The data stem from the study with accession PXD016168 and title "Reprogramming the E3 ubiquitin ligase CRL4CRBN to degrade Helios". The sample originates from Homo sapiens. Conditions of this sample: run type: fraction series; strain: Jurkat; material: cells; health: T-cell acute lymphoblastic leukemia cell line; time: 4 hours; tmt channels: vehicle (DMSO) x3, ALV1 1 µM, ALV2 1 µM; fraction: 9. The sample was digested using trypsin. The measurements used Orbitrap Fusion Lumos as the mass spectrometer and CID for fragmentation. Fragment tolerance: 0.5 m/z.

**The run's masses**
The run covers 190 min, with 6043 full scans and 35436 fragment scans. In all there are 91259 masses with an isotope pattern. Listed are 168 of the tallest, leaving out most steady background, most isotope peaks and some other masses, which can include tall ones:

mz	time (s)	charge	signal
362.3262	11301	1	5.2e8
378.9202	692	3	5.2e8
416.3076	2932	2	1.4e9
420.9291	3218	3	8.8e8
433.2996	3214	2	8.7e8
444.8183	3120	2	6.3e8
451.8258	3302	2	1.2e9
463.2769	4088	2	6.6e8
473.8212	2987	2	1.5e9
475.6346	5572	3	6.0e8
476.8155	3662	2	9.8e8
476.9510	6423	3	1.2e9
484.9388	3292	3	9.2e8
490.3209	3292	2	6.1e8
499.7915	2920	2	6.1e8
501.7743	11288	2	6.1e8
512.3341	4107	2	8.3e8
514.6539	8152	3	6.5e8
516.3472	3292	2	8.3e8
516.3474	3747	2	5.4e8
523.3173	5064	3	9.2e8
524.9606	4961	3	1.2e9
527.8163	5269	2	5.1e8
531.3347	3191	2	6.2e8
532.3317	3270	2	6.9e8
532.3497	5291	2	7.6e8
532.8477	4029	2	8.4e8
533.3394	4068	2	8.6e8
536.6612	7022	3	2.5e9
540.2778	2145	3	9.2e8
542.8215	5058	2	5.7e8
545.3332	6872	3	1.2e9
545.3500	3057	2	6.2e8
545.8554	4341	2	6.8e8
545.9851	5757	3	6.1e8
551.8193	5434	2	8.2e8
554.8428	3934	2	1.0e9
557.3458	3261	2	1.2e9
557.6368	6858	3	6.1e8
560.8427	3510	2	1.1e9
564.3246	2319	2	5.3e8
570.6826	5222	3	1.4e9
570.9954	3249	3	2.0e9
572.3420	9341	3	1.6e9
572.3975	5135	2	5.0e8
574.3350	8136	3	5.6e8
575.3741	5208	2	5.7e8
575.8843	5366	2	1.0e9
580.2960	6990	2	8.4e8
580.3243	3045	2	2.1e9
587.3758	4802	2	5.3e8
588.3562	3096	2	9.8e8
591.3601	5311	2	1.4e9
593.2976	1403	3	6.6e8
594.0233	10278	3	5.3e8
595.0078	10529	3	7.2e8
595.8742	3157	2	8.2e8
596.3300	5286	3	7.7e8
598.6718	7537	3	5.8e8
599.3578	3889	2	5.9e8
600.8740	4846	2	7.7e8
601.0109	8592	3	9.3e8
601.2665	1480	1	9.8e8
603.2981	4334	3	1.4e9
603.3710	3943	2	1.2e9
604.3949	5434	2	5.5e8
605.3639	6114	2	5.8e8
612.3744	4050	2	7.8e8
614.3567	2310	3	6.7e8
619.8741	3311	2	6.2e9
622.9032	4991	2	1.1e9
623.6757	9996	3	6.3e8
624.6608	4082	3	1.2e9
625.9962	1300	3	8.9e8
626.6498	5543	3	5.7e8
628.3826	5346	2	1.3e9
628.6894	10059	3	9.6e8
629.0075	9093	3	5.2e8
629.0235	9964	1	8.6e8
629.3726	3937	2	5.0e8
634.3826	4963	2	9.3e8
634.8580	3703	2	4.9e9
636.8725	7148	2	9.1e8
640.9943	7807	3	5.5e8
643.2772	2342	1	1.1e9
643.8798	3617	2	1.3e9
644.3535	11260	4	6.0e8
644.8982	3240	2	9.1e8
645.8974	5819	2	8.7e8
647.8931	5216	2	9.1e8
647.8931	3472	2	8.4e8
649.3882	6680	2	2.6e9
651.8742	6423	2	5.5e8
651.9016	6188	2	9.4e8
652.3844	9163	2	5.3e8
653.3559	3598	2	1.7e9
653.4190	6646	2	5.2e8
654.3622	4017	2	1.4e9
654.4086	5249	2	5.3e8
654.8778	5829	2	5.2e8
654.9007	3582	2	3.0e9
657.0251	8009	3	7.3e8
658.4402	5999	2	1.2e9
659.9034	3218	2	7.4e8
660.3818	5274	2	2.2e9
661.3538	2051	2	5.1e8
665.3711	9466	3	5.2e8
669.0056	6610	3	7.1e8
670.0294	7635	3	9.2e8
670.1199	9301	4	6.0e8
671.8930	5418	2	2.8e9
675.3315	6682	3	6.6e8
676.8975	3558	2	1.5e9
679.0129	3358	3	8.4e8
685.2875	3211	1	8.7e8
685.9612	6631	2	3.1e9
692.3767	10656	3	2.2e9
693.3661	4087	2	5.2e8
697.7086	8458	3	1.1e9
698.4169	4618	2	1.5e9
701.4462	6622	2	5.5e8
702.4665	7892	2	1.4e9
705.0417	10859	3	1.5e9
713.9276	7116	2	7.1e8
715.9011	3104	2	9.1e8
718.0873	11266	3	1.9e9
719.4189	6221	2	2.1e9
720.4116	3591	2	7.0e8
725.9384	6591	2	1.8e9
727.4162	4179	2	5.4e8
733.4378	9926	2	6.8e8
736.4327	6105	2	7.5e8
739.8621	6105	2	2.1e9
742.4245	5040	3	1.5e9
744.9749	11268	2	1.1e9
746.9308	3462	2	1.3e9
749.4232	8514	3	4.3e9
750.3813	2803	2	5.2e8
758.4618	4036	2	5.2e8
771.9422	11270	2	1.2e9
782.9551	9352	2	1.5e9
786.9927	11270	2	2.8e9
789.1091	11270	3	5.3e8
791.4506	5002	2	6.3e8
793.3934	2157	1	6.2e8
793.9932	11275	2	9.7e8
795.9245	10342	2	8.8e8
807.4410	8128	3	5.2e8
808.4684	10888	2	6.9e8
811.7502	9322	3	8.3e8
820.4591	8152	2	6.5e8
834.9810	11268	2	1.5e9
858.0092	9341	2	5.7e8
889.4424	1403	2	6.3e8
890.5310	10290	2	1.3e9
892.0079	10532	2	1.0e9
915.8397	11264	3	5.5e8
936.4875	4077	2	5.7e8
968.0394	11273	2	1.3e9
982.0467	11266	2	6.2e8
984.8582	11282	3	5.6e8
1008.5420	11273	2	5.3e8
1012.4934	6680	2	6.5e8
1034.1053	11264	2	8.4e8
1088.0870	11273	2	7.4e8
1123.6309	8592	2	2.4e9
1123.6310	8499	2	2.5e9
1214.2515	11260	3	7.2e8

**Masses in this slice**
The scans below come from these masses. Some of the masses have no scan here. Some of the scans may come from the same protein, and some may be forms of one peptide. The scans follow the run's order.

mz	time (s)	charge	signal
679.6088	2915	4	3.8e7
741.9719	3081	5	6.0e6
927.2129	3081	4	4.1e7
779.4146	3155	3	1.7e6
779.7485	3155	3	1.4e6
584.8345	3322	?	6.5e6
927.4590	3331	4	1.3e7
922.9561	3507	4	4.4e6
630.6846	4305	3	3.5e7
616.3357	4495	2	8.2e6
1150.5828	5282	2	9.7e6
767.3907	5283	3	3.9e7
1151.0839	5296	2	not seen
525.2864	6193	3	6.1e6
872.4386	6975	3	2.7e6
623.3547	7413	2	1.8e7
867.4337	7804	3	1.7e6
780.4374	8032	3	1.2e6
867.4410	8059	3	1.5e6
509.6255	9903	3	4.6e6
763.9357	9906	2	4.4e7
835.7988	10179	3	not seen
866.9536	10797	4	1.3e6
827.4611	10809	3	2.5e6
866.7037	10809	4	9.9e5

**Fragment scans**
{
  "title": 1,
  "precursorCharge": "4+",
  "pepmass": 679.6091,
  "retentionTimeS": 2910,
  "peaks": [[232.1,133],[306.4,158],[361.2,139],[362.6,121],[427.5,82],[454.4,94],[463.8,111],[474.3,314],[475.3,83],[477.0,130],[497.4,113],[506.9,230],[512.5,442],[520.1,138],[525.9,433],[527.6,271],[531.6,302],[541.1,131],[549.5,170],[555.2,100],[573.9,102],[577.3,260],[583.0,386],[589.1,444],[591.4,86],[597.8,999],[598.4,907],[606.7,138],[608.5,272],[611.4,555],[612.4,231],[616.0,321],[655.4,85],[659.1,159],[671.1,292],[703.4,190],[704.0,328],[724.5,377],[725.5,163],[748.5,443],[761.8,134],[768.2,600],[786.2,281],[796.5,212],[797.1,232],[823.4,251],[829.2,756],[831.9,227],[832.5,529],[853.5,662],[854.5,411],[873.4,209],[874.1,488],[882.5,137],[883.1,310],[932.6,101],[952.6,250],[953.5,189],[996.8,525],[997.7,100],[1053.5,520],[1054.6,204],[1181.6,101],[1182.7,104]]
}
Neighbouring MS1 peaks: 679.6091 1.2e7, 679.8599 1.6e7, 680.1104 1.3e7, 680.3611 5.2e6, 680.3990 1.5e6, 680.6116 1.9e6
Peak annotations:
232.1,y2
361.2,y3
474.3,y4
611.4,y5
306.4,y5^2
724.5,y6
853.5,y7
427.5,y7^2
952.6,y8
477.0,y8^2
527.6,y9^2
1181.6,y11
591.4,y11^2
497.4,b5^2
541.1,b6^2
597.8,b7^2
703.4,b9^2
768.2,b10^2
796.5,b11^2
831.9,b12^2
882.5,b13^2
996.8,b15^2
748.5,b17^3
1053.5,y9 or b16^2
475.3,y4 13C
612.4,y5 13C
725.5,y6 13C
854.5,y7 13C
953.5,y8 13C
Proposed peptide: [+229.1629]-K[+229.1629]GEGYSNPNEGATVEIHLEGR, probability 99%

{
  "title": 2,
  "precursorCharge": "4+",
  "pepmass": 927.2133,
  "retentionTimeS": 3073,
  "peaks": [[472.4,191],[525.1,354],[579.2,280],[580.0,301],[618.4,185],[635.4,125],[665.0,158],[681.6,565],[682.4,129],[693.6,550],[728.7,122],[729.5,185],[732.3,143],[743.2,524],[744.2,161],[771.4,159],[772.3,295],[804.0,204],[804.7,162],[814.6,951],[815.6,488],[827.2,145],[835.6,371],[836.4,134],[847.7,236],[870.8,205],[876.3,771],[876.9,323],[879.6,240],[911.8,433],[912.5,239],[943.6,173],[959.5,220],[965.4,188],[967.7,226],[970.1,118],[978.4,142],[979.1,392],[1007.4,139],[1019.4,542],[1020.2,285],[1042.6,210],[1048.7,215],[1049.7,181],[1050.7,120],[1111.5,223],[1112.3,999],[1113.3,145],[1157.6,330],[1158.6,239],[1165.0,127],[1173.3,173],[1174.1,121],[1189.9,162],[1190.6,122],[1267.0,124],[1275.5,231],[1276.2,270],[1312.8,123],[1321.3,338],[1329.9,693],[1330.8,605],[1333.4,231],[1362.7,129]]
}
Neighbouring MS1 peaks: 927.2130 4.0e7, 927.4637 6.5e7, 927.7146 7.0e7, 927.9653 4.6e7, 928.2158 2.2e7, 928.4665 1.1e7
Peak annotations:
618.4,y3
814.6,y5
1048.7,y7
525.1,y7^2
681.6,y10^2
804.0,y13^2
847.7,y14^2
876.3,y15^2
911.8,y16^2
1019.4,y18^2
1189.9,y22^2
1275.5,y24^2
635.4,b5
772.3,b6
472.4,b8^2
1042.6,b9
1157.6,b10
579.2,b10^2
665.0,b12^2
693.6,b13^2
743.2,b14^2
771.4,b15^2
835.6,b16^2
978.4,b19^2
1007.4,b20^2
1173.3,b24^2
1329.9,b27^2
815.6,y5 13C
1049.7,y7 13C
1158.6,b10 13C
Proposed peptide: [+229.1629]-GSGFGHNGVDGNGVGQSQAGSGSTPSEPHPVLEK[+229.1629], probability 99%

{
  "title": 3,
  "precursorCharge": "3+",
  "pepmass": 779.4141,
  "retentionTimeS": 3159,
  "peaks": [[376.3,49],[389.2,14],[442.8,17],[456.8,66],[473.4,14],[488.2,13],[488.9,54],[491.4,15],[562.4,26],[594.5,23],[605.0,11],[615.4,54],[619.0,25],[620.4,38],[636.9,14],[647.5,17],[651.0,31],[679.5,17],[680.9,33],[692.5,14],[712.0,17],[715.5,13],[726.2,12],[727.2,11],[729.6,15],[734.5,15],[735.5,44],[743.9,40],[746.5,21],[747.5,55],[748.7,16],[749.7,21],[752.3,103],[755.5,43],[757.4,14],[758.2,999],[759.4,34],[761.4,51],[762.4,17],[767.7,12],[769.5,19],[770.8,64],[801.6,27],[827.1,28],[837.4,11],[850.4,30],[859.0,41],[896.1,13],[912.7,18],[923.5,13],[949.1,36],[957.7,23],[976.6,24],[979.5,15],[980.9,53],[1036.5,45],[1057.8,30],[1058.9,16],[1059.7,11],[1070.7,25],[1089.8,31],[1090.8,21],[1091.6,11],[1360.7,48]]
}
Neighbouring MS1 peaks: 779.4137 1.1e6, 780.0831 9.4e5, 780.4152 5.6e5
Peak annotations:
376.3,y1
620.4,y3
735.5,y4
850.4,y5
1036.5,y7
1360.7,y10
680.9,y10^2
976.6,b4
488.9,b4^2
594.5,b6^2
651.0,b7^2
743.9,b9^2
801.6,b10^2
859.0,b11^2
Proposed peptide: [+229.1629]-M[+15.9949]K[+229.1629]LEPNLGEDDEDK[+229.1629], probability 99%

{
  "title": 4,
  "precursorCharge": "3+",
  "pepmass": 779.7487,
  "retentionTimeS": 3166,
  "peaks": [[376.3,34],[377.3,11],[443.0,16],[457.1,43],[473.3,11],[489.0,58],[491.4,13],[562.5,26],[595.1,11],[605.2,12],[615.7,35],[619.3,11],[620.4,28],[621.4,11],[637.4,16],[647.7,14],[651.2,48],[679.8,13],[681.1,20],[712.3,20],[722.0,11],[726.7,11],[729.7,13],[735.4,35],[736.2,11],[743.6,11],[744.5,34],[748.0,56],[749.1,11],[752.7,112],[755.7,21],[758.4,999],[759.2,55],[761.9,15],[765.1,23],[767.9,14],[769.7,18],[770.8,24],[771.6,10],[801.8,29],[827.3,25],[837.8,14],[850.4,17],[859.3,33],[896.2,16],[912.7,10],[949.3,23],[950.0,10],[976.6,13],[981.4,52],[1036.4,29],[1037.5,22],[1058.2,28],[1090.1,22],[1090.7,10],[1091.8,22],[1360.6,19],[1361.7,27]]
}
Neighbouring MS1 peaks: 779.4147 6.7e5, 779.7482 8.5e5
Peak annotations:
376.3,y1
620.4,y3
735.4,y4
1036.4,y7
489.0,b4^2
651.2,b7^2
621.4,y3 13C
736.2,y4 13C
1037.5,y7 13C
Proposed peptide: [+229.1629]-M[+15.9949]K[+229.1629]LEPNLGEDDEDK[+229.1629] as its M+1 isotope, probability 95%

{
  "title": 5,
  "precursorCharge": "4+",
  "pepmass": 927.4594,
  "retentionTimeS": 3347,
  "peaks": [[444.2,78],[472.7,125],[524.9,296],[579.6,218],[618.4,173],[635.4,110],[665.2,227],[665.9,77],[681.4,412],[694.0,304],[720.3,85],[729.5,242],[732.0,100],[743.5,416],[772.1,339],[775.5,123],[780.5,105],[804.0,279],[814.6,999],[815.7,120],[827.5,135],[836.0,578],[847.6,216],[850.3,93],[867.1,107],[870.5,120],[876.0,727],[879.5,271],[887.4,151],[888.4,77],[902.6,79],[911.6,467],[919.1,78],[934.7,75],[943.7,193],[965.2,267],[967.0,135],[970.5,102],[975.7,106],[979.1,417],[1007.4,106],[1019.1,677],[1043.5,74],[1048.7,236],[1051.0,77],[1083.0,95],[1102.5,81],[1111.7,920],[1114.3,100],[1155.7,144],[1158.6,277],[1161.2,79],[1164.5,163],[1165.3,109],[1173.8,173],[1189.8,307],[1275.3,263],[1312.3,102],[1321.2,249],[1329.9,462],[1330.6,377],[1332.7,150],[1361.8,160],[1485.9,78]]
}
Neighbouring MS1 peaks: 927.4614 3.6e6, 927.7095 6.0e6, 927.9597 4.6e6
Relative to scan 2, the neutral mass is about 0.98 Da heavier. Recurring here: scan 2's y10^2, y13^2, y14^2, y15^2, y16^2, y18^2, y22^2 and y24^2.
Peak annotations:
618.4,y3
814.6,y5
1048.7,y7
524.9,y7^2
1361.8,y10
681.4,y10^2
732.0,y11^2
775.5,y12^2
804.0,y13^2
847.6,y14^2
876.0,y15^2
911.6,y16^2
975.7,y17^2
1019.1,y18^2
1083.0,y19^2
1111.7,y20^2
1161.2,y21^2
1189.8,y22^2
1275.3,y24^2
1332.7,y25^2
635.4,b5
887.4,b7
444.2,b7^2
1043.5,b9
1158.6,b10
694.0,b13^2
1485.9,b14
743.5,b14^2
772.1,b15^2
836.0,b16^2
879.5,b17^2
943.7,b18^2
979.1,b19^2
1007.4,b20^2
1051.0,b21^2
1173.8,b24^2
1329.9,b27^2
965.2,b29^3
902.6,y16-H2O^2
1321.2,b27-H2O^2
870.5,b7-NH3 or b17-H2O^2
815.7,y5 13C
888.4,b7 13C
Proposed peptide: [+229.1629]-GSGFGHN[+0.9840]GVDGNGVGQSQAGSGSTPSEPHPVLEK[+229.1629], probability 85%

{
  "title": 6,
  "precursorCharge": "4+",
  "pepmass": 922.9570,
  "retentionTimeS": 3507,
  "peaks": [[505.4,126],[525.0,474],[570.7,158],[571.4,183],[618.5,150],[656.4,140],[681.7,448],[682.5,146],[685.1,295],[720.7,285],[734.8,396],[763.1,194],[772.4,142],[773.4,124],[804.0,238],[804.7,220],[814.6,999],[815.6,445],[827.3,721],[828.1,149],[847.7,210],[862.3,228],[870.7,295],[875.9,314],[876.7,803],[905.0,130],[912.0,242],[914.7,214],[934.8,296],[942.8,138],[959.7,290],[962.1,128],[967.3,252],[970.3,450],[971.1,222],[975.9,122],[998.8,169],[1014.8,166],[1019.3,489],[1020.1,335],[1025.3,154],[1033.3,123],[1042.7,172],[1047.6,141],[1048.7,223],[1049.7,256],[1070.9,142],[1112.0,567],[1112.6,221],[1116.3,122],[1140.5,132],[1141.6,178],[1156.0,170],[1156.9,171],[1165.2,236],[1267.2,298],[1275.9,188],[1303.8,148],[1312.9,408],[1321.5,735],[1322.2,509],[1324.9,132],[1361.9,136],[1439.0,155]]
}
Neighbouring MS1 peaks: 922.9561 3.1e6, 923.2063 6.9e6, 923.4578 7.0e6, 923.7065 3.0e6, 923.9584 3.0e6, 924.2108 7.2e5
Against scan 2, the neutral mass is about 17.03 Da lighter. Recurring here: that scan's y3, y5, y7, y7^2, y10^2, y13^2, y14^2 and y18^2. Moved by the same mass, divided by the ion's charge: scan 2's b9 to 1025.3, b10 to 1140.5, b10^2 to 570.7, b12^2 to 656.4, b13^2 to 685.1.
Peak annotations:
505.4,y2
618.5,y3
814.6,y5
1048.7,y7
525.0,y7^2
1361.9,y10
681.7,y10^2
804.0,y13^2
847.7,y14^2
975.9,y17^2
1019.3,y18^2
1112.0,y20^2
772.4,b6
1025.3,b9
1140.5,b10
570.7,b10^2
656.4,b12^2
685.1,b13^2
734.8,b14^2
763.1,b15^2
827.3,b16^2
870.7,b17^2
970.3,b19^2
998.8,b20^2
1070.9,b22^2
1321.5,b27^2
815.6,y5 13C
Proposed peptide: [+229.1629]-GSGFGHN[-17.0265]GVDGNGVGQSQAGSGSTPSEPHPVLEK[+229.1629], probability 55% or [+229.1629]-GSGFGHNGVDGN[-17.0265]GVGQSQAGSGSTPSEPHPVLEK[+229.1629], probability 10%
Localization is not certain.

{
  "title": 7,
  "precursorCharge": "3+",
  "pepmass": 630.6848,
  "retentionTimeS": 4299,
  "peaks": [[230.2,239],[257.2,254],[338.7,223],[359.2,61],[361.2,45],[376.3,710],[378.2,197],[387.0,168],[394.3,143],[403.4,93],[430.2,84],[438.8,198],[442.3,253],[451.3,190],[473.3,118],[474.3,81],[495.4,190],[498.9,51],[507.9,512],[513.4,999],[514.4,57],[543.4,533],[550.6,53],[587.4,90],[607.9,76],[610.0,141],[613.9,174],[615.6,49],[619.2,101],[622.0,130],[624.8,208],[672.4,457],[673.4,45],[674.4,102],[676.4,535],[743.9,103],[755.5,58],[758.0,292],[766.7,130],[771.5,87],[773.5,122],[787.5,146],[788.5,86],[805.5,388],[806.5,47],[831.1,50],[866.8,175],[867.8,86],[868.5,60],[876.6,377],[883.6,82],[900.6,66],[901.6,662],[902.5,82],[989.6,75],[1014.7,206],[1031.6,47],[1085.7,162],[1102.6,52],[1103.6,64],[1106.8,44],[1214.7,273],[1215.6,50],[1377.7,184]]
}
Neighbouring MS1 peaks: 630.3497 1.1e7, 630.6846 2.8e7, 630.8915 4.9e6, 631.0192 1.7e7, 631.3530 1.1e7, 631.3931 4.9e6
Peak annotations:
376.3,y1
513.4,y2
257.2,y2^2
676.4,y3
338.7,y3^2
805.5,y4
403.4,y4^2
876.6,y5
438.8,y5^2
989.6,y6
610.0,y8^2
674.4,y9^2
766.7,y11^2
359.2,b1
430.2,b2
672.4,b4
773.5,b5
901.6,b6
451.3,b6^2
1014.7,b7
507.9,b7^2
1085.7,b8
1214.7,b9
607.9,b9^2
1377.7,b10
787.5,y4-H2O
755.5,b5-H2O
883.6,b6-H2O
442.3,b6-H2O^2
498.9,b7-H2O^2
495.4,y6^2 or y2-H2O
543.4,b3 or b8^2
624.8,prec-H2O^3
514.4,y2 13C
673.4,b4 13C
806.5,y4 13C
902.5,b6 13C
1215.6,b9 13C
Proposed peptide: [+229.1629]-EAIETQLAEYHK[+229.1629], probability 99%

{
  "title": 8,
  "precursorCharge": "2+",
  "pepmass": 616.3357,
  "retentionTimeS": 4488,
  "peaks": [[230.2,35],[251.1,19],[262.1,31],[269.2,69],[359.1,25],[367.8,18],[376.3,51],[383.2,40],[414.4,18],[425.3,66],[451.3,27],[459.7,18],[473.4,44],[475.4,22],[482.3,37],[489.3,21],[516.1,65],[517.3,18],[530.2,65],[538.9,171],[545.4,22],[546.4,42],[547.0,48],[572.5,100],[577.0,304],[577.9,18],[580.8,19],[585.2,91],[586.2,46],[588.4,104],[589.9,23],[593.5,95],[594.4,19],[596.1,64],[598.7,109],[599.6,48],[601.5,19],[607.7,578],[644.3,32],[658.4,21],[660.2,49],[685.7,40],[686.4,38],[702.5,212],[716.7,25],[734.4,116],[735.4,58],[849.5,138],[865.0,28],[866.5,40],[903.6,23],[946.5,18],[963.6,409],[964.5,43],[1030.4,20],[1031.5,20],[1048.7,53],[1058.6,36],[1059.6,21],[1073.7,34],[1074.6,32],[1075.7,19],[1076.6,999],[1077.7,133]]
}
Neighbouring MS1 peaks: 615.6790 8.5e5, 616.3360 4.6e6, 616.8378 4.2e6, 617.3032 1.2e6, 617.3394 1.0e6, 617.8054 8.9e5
Peak annotations:
269.2,y2
383.2,y3
644.3,y5
475.4,b3
588.4,b4
702.5,b5
849.5,b6
963.6,b7
1076.6,b8
1058.6,b8-H2O
1048.7,a8
607.7,prec-H2O^2
964.5,b7 13C
1077.7,b8 13C
Proposed peptide: [+229.1629]-STGLNFNLH, probability 99%

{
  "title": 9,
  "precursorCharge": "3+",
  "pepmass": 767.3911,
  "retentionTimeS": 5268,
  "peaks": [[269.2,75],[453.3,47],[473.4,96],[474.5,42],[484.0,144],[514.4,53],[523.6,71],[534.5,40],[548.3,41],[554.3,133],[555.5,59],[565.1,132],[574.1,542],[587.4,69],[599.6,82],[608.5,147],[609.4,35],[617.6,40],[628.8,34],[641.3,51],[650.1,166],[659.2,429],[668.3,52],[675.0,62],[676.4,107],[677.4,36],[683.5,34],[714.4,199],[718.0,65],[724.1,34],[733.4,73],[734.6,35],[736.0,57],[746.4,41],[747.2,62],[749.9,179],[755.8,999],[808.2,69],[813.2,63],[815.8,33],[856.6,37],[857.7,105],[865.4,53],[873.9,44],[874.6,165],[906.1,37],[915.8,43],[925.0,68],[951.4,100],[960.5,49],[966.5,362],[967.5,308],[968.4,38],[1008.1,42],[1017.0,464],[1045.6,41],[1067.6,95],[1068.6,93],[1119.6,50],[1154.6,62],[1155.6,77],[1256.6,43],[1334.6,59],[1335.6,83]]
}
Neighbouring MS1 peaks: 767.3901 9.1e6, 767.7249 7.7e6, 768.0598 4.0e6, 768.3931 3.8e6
Peak annotations:
269.2,y2
453.3,y4
554.3,y5
966.5,y9
484.0,y9^2
1067.6,y10
534.5,y10^2
1154.6,y11
736.0,y14^2
548.3,b4
676.4,b5
733.4,b6
1045.6,b9
574.1,b10^2
1334.6,b12
873.9,b16^2
1017.0,b19^2
608.5,b11-H2O^2
659.2,b12-H2O^2
951.4,b18-H2O^2 or b18-NH3^2
555.5,y5 13C
677.4,b5 13C
734.6,b6 13C
Proposed peptide: [+229.1629]-GSSSQGPSQTSTPTDVTAIHL, probability 99%

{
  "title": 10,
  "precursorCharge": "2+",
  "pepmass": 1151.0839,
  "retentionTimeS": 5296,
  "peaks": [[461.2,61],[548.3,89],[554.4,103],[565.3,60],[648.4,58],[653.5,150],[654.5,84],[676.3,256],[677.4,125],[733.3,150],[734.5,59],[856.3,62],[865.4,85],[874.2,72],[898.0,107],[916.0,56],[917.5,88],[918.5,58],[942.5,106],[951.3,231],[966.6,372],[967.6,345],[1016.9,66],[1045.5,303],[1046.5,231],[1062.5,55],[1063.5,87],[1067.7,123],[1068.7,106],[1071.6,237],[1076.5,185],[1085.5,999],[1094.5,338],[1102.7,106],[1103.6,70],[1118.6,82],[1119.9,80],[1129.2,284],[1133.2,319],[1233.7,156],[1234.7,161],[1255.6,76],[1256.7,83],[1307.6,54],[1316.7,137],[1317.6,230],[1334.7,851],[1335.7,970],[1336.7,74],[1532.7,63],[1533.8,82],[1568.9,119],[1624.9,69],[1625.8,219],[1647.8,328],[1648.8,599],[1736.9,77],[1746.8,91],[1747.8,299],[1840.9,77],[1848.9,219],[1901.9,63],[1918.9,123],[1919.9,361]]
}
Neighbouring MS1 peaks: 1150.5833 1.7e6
Peak annotations:
554.4,y5
653.5,y6
966.6,y9
1067.7,y10
1255.6,y12
1624.9,y16
461.2,b3
548.3,b4
676.3,b5
733.3,b6
917.5,b8
1045.5,b9
1233.7,b11
1334.7,b12
1532.7,b14
1647.8,b15
1746.8,b16
1918.9,b18
1316.7,b12-H2O
1317.6,b12-NH3
1901.9,b18-NH3
648.4,a5
1118.6,a10
654.5,y6 13C
677.4,b5 13C
734.5,b6 13C
918.5,b8 13C
1046.5,b9 13C
Proposed peptide: [+229.1629]-GSSSQGPSQTSTPTDVTAIHL as its M+1 isotope, probability 50% or [+229.1629]-GSSSQGPSQ[+0.9840]TSTPTDVTAIHL, probability 50%
A deamidated peptide is hard to tell from a heavier isotope of the unmodified one.

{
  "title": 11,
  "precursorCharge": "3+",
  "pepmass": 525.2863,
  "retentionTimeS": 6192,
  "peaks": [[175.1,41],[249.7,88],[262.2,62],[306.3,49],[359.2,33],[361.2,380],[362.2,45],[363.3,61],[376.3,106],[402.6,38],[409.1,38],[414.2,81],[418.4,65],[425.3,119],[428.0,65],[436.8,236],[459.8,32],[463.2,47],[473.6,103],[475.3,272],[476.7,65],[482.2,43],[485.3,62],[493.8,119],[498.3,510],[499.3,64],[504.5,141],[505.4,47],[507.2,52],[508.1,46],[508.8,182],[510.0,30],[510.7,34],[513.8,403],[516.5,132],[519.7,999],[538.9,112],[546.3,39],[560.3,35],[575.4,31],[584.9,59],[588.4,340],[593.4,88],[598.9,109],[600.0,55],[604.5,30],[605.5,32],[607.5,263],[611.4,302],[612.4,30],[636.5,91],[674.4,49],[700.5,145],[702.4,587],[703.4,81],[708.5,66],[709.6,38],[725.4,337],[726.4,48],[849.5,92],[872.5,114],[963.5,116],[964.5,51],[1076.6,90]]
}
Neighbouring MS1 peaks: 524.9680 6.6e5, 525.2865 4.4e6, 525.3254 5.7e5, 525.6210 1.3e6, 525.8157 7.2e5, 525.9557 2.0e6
Compared with scan 8, the neutral mass is about 342.18 Da heavier. The peaks in common include scan 8's b3, b4, b5, b6, b7 and b8. Moved by the same mass: that scan's y2 to 611.4 (y4 here), y3 to 725.4 (y5 here).
Peak annotations:
175.1,y1
361.2,y2
498.3,y3
249.7,y3^2
611.4,y4
306.3,y4^2
725.4,y5
363.3,y5^2
872.5,y6
436.8,y6^2
493.8,y7^2
418.4,b2
475.3,b3
588.4,b4
702.4,b5
849.5,b6
425.3,b6^2
963.5,b7
482.2,b7^2
1076.6,b8
538.9,b8^2
607.5,b9^2
700.5,b10^2
593.4,y4-H2O
560.3,a4
519.7,prec-H2O^3
362.2,y2 13C
499.3,y3 13C
612.4,y4 13C
703.4,b5 13C
726.4,y5 13C
964.5,b7 13C
Proposed peptide: [+229.1629]-STGLNFNLHWR, probability 99%

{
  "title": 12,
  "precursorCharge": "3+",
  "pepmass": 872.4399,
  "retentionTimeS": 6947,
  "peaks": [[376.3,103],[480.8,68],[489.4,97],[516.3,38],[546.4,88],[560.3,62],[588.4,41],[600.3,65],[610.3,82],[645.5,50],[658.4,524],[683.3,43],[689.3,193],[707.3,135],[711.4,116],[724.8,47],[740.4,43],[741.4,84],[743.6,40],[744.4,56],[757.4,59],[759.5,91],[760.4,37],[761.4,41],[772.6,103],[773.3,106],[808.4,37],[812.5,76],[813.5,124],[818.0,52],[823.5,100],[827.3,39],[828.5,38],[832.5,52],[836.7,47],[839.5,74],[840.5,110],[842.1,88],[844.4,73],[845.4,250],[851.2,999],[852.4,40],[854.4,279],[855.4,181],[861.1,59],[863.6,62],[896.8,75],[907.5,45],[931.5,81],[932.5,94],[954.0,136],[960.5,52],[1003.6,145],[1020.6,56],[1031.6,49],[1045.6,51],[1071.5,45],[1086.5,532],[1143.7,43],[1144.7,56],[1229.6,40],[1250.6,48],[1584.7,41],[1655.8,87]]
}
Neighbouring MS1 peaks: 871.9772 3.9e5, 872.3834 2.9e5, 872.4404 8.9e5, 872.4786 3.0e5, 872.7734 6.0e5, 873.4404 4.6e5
Peak annotations:
376.3,y1
610.3,y3
823.5,y5
960.5,y6
480.8,y6^2
1031.6,y7
516.3,y7^2
907.5,b5
1020.6,b6
1250.6,b8
711.4,b10^2
1584.7,b11
1655.8,b12
896.8,b13^2
954.0,b14^2
1003.6,b15^2 or b6-NH3
Proposed peptide: [+229.1629]-QLC[+57.0215]EFLTENGYAHNVSM[+15.9949]K[+229.1629], probability 90%

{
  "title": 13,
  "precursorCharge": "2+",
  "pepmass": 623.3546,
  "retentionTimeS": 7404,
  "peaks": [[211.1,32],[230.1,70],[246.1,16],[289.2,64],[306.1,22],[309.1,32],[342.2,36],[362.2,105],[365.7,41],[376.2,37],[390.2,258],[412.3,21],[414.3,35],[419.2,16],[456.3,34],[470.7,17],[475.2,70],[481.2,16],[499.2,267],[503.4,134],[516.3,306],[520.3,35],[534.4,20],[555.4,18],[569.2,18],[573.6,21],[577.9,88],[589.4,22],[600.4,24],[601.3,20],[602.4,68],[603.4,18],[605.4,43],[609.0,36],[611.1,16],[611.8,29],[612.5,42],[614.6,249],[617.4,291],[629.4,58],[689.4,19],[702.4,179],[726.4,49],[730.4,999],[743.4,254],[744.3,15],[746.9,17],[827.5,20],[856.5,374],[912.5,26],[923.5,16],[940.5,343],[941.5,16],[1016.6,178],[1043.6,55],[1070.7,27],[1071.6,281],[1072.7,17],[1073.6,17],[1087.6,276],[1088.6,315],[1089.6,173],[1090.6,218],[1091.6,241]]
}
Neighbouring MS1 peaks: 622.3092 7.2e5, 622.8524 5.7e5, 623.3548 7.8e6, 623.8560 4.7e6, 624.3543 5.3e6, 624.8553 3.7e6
Peak annotations:
306.1,y2
516.3,y4
629.4,y5
743.4,y6
856.5,y7
390.2,b1
503.4,b2
617.4,b3
730.4,b4
827.5,b5
940.5,b6
1071.6,b7
289.2,y2-NH3
499.2,y4-NH3
726.4,y6-NH3
600.4,b3-NH3
362.2,a1
475.2,a2
589.4,a3
702.4,a4
912.5,a6
1043.6,a7
614.6,prec-H2O^2
744.3,y6 13C
941.5,b6 13C
1072.7,b7 13C
Proposed peptide: [+229.1629]-C[+57.0215]INIPLMR, probability 99%

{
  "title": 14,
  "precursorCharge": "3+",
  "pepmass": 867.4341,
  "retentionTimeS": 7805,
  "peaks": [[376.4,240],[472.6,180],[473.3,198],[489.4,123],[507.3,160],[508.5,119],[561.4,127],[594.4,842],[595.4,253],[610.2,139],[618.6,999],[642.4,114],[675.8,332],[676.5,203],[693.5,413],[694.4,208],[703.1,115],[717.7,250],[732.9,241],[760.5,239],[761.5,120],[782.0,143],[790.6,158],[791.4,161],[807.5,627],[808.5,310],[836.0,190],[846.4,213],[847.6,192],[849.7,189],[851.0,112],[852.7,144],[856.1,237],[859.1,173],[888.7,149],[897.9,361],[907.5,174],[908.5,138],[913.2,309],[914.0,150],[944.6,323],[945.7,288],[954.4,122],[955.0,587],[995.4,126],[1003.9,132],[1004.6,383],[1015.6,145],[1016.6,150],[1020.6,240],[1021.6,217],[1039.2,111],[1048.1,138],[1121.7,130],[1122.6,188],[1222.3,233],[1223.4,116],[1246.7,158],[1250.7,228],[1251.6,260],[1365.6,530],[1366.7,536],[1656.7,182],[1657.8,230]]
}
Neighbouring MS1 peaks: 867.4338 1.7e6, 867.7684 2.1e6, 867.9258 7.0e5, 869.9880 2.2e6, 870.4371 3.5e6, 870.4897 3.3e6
Against scan 12, the neutral mass is about 15.02 Da lighter. Shared peaks include that scan's b5, b6, b8, b14^2 and y1.
Peak annotations:
376.4,y1
507.3,y2
594.4,y3
693.5,y4
807.5,y5
944.6,y6
1015.6,y7
618.6,y9^2
675.8,y10^2
791.4,y12^2
760.5,b4
907.5,b5
1020.6,b6
1121.7,b7
1250.7,b8
1365.6,b9
1656.7,b12
954.4,b14^2
489.4,y2-H2O
782.0,y12-H2O^2
703.1,b10-H2O^2
888.7,b13-H2O^2
595.4,y3 13C
694.4,y4 13C
761.5,b4 13C
808.5,y5 13C
1366.7,b9 13C
1657.8,b12 13C
Proposed peptide: [+229.1629]-QLC[+57.0215]EFLTEN[+0.9840]GYAHNVSMK[+229.1629], probability 95%

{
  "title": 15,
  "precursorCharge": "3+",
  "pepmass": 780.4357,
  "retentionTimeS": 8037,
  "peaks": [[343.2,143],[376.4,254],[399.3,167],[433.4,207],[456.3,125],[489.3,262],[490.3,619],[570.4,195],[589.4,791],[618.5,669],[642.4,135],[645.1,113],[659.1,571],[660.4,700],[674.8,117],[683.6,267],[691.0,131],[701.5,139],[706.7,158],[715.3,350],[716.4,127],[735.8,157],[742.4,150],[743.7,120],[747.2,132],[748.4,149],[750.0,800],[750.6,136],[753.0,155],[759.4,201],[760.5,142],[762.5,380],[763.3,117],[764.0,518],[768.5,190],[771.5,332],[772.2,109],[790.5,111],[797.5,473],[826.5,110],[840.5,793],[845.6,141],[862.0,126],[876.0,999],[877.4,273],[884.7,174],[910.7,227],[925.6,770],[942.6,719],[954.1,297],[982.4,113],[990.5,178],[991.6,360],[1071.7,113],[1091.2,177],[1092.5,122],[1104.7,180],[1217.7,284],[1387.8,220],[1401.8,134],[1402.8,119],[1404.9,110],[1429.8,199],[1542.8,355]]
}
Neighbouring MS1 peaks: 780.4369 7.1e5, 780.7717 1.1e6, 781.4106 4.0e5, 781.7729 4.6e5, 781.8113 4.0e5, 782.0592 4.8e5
Peak annotations:
376.4,y1
433.4,y2
490.3,y3
589.4,y4
660.4,y5
797.5,y6
399.3,y6^2
910.7,y7
674.8,y11^2
790.5,y13^2
1217.7,b8
659.1,b9^2
1429.8,b10
715.3,b10^2
1542.8,b11
772.2,b11^2
840.5,b12^2
876.0,b13^2
925.6,b14^2
954.1,b15^2
701.5,y12-H2O^2
742.4,b4-H2O
642.4,b3-NH3 or y5-H2O
982.4,b16^2 or y16-H2O^2
991.6,b6 or y16^2
Proposed peptide: K[+229.1629]WDTC[+57.0215]APEVILHAVGGK[+229.1629], probability 75% or [+229.1629]-KWDTC[+57.0215]APEVILHAVGGK[+229.1629], probability 20%
Localization is not certain.

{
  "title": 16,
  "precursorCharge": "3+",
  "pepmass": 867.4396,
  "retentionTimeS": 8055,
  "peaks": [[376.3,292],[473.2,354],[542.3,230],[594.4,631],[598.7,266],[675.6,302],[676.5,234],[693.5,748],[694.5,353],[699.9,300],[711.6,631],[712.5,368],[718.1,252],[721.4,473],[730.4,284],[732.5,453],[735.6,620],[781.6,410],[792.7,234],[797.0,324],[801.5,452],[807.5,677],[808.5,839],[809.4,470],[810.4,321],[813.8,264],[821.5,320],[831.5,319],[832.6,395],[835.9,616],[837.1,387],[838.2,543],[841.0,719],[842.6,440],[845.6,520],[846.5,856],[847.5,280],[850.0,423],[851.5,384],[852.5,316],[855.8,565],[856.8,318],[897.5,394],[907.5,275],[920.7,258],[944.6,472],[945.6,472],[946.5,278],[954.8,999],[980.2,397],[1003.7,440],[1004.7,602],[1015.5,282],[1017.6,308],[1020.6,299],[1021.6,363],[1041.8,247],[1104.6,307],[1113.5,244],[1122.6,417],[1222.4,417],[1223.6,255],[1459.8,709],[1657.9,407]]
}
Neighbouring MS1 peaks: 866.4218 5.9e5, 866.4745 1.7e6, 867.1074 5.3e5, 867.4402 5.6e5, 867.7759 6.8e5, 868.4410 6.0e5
Same precursor as scan 14, but 4 min later. The peaks in common include that scan's b6, b14^2, y1, y3, y4, y5, y6 and y7.
Peak annotations:
376.3,y1
594.4,y3
693.5,y4
807.5,y5
944.6,y6
1015.5,y7
920.7,y14^2
907.5,b5
1020.6,b6
897.5,b13^2
954.8,b14^2
694.5,y4 13C
Proposed peptide: [+229.1629]-QLC[+57.0215]EFLTEN[+0.9840]GYAHNVSMK[+229.1629], probability 50% or [+229.1629]-QLC[+57.0215]EFLTENGYAHNVSMK[+229.1629] as its M+1 isotope, probability 30% or [+229.1629]-QLC[+57.0215]EFLTENGYAHN[+0.9840]VSMK[+229.1629], probability 10%
A deamidated peptide is hard to tell from a heavier isotope of the unmodified one.

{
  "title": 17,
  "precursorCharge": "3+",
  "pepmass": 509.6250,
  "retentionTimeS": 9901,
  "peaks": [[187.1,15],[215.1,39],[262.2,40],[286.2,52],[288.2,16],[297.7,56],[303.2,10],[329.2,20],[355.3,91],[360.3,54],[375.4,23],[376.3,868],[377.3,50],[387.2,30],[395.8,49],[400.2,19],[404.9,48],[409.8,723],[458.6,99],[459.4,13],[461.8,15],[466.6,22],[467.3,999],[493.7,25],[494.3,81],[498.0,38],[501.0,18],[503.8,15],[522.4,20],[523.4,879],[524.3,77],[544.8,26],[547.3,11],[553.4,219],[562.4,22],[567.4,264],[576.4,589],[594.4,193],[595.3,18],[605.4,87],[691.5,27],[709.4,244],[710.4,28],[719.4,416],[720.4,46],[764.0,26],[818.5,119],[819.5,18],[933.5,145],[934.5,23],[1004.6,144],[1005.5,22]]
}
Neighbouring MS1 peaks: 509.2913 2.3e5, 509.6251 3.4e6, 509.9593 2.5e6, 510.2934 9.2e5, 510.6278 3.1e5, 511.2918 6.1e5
Peak annotations:
376.3,y1
523.4,y2
262.2,y2^2
594.4,y3
297.7,y3^2
709.4,y4
355.3,y4^2
404.9,y5^2
605.4,b3
719.4,b4
360.3,b4^2
818.5,b5
409.8,b5^2
933.5,b6
467.3,b6^2
1004.6,b7
395.8,y5-H2O^2
567.4,b8-H2O^2
576.4,b8^2 or y3-H2O
377.3,y1 13C
524.3,y2 13C
595.3,y3 13C
710.4,y4 13C
720.4,b4 13C
819.5,b5 13C
934.5,b6 13C
1005.5,b7 13C
Proposed peptide: [+229.1629]-DLFNVDAFK[+229.1629], probability 99%

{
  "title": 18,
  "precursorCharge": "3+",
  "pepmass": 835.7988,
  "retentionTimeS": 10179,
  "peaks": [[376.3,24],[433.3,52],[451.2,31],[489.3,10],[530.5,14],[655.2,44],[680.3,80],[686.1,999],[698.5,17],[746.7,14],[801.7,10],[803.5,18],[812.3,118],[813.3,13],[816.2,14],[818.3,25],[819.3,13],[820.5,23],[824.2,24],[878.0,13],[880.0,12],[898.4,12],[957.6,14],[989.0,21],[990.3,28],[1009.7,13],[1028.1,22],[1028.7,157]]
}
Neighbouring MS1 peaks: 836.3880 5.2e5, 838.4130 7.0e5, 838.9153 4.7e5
Peak annotations: no assignments
Proposed peptide: unassigned

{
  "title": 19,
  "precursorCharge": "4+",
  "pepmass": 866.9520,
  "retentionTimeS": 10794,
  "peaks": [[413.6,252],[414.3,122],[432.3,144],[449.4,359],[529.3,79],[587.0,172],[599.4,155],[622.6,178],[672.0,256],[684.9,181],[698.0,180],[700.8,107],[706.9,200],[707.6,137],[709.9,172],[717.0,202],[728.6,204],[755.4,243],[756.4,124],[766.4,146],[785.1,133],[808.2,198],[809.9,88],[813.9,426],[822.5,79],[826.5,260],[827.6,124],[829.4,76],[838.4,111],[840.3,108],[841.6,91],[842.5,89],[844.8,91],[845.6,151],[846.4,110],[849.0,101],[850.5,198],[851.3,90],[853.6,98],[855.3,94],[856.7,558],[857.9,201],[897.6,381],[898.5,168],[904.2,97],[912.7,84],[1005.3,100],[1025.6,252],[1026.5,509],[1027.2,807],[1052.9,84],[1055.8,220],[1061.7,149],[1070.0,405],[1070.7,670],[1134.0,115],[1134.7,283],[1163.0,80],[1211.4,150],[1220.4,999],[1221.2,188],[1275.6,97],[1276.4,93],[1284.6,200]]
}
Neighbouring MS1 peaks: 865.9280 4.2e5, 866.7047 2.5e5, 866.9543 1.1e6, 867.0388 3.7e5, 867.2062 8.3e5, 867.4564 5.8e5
Peak annotations:
587.0,y10^2
622.6,y11^2
672.0,y12^2
728.6,y13^2
785.1,y14^2
841.6,y15^2
912.7,y17^2
1026.5,y19^2
1070.0,y20^2
1134.0,y21^2
1163.0,y22^2
1220.4,y23^2
813.9,y23^3
1284.6,y24^2
432.3,b2
755.4,b5
826.5,b6
897.6,b7
449.4,b7^2
1025.6,b8
1005.3,b18^2
856.7,b15^2 or y24^3
756.4,b5 13C
827.6,b6 13C
898.5,b7 13C
Proposed peptide: [+229.1629]-TTPPEAAQN[+0.9840]GQSPMAALILVADNAGGSHASK[+229.1629] as its M+1 isotope, probability 85%

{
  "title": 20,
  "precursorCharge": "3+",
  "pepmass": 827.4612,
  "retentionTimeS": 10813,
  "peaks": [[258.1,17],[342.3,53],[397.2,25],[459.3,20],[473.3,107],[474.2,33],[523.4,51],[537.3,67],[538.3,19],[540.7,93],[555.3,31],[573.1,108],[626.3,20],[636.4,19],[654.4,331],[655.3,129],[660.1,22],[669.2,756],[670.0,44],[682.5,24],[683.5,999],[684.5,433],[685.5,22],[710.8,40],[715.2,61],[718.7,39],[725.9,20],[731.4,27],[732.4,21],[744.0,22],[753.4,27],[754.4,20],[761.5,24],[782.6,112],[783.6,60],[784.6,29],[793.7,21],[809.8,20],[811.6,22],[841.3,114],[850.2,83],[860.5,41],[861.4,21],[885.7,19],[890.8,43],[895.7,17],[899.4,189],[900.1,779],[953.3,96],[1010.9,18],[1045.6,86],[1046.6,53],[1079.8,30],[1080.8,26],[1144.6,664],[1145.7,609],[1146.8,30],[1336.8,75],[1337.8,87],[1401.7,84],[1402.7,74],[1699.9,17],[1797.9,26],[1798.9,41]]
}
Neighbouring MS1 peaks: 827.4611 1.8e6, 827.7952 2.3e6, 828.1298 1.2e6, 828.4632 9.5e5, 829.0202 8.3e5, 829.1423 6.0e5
Peak annotations:
473.3,y2
683.5,y4
342.3,y4^2
782.6,y5
895.7,y6
1079.8,y8
540.7,y8^2
1336.8,y10
669.2,y10^2
718.7,y11^2
731.4,b4
860.5,b5
1045.6,b7
1144.6,b8
573.1,b8^2
1401.7,b10
850.2,b13^2
1797.9,b14
841.3,b13-H2O^2 or b13-NH3^2
899.4,b14^2 or b6-H2O
474.2,y2 13C
684.5,y4 13C
783.6,y5 13C
861.4,b5 13C
1046.6,b7 13C
1145.7,b8 13C
1402.7,b10 13C
Proposed peptide: [+229.1629]-IC[+57.0215]EVEGQVPC[+57.0215]PSLVPLPK[+229.1629], probability 99%

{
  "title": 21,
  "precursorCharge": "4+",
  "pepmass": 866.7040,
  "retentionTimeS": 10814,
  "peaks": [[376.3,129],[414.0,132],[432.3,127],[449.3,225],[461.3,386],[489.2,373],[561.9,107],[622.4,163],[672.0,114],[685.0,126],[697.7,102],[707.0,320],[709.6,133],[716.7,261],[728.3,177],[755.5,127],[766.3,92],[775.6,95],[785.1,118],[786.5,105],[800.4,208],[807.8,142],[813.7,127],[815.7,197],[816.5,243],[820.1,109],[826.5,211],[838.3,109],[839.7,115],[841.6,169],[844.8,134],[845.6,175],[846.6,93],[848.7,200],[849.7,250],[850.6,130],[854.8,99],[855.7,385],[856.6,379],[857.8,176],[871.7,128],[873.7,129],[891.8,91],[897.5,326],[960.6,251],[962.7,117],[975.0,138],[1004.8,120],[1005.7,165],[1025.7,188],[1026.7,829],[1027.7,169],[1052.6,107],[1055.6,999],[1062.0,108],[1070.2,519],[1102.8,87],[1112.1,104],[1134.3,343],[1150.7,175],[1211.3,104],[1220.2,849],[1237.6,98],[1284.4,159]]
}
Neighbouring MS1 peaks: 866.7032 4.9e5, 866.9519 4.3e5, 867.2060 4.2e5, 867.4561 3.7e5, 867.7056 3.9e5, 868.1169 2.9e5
Peak annotations:
376.3,y1
815.7,y6
672.0,y12^2
785.1,y14^2
841.6,y15^2
1026.7,y19^2
685.0,y19^3
1070.2,y20^2
1134.3,y21^2
1220.2,y23^2
1284.4,y24^2
432.3,b2
755.5,b5
826.5,b6
897.5,b7
1025.7,b8
707.0,b12^2
Proposed peptide: [+229.1629]-TTPPEAAQN[+0.9840]GQSPMAALILVADNAGGSHASK[+229.1629], probability 90%

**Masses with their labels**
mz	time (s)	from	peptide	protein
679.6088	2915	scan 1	[+229.1629]-K[+229.1629]GEGYSNPNEGATVEIHLEGR	FKBP5
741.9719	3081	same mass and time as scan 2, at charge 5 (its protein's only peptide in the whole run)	[+229.1629]-GSGFGHNGVDGNGVGQSQAGSGSTPSEPHPVLEK[+229.1629]	YTHDF2 (rests on one peptide)
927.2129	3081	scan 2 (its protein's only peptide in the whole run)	[+229.1629]-GSGFGHNGVDGNGVGQSQAGSGSTPSEPHPVLEK[+229.1629]	YTHDF2 (rests on one peptide)
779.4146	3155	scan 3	[+229.1629]-M[+15.9949]K[+229.1629]LEPNLGEDDEDK[+229.1629]	SYMPK
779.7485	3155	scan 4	[+229.1629]-M[+15.9949]K[+229.1629]LEPNLGEDDEDK[+229.1629] as its M+1 isotope	SYMPK
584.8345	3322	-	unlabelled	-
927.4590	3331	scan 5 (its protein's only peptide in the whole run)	[+229.1629]-GSGFGHN[+0.9840]GVDGNGVGQSQAGSGSTPSEPHPVLEK[+229.1629]	YTHDF2 (rests on one peptide)
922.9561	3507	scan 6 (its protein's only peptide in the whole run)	[+229.1629]-GSGFGHN[-17.0265]GVDGNGVGQSQAGSGSTPSEPHPVLEK[+229.1629] (uncertain)	YTHDF2, if the peptide is right (rests on one peptide)
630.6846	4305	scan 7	[+229.1629]-EAIETQLAEYHK[+229.1629]	NDC80
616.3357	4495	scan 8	[+229.1629]-STGLNFNLH	HPF1
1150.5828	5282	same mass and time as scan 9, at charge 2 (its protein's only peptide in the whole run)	[+229.1629]-GSSSQGPSQTSTPTDVTAIHL	CCND3 (rests on one peptide)
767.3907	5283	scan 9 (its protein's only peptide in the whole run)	[+229.1629]-GSSSQGPSQTSTPTDVTAIHL	CCND3 (rests on one peptide)
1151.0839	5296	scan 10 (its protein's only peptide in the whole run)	[+229.1629]-GSSSQGPSQTSTPTDVTAIHL as its M+1 isotope (uncertain)	CCND3 (rests on one peptide)
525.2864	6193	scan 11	[+229.1629]-STGLNFNLHWR	HPF1
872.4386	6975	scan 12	[+229.1629]-QLC[+57.0215]EFLTENGYAHNVSM[+15.9949]K[+229.1629]	NDC80
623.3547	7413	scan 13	[+229.1629]-C[+57.0215]INIPLMR	SFXN1 (or a close relative)
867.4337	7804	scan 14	[+229.1629]-QLC[+57.0215]EFLTEN[+0.9840]GYAHNVSMK[+229.1629]	NDC80
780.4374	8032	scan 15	K[+229.1629]WDTC[+57.0215]APEVILHAVGGK[+229.1629] (site uncertain)	BPNT1
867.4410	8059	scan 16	[+229.1629]-QLC[+57.0215]EFLTEN[+0.9840]GYAHNVSMK[+229.1629] (uncertain)	NDC80
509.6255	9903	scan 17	[+229.1629]-DLFNVDAFK[+229.1629]	NDC80
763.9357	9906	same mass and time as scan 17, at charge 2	[+229.1629]-DLFNVDAFK[+229.1629]	NDC80
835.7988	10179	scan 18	unlabelled	-
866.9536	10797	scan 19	[+229.1629]-TTPPEAAQN[+0.9840]GQSPMAALILVADNAGGSHASK[+229.1629] as its M+1 isotope	IRF2BP2
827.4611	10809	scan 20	[+229.1629]-IC[+57.0215]EVEGQVPC[+57.0215]PSLVPLPK[+229.1629]	MRPS25
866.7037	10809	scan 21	[+229.1629]-TTPPEAAQN[+0.9840]GQSPMAALILVADNAGGSHASK[+229.1629]	IRF2BP2

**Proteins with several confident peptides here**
- Scans 7, 12, 14, 16 and 17: 3 peptides of Kinetochore protein NDC80 homolog (NDC80, O14777). These scans cover residues 98-115, 256-264 and 406-417 of its 642 residues.
- Scans 8 and 11: 2 peptides of Histone PARylation factor 1 (HPF1, Q9NWY4). These scans cover residues 97-107 of its 346 residues.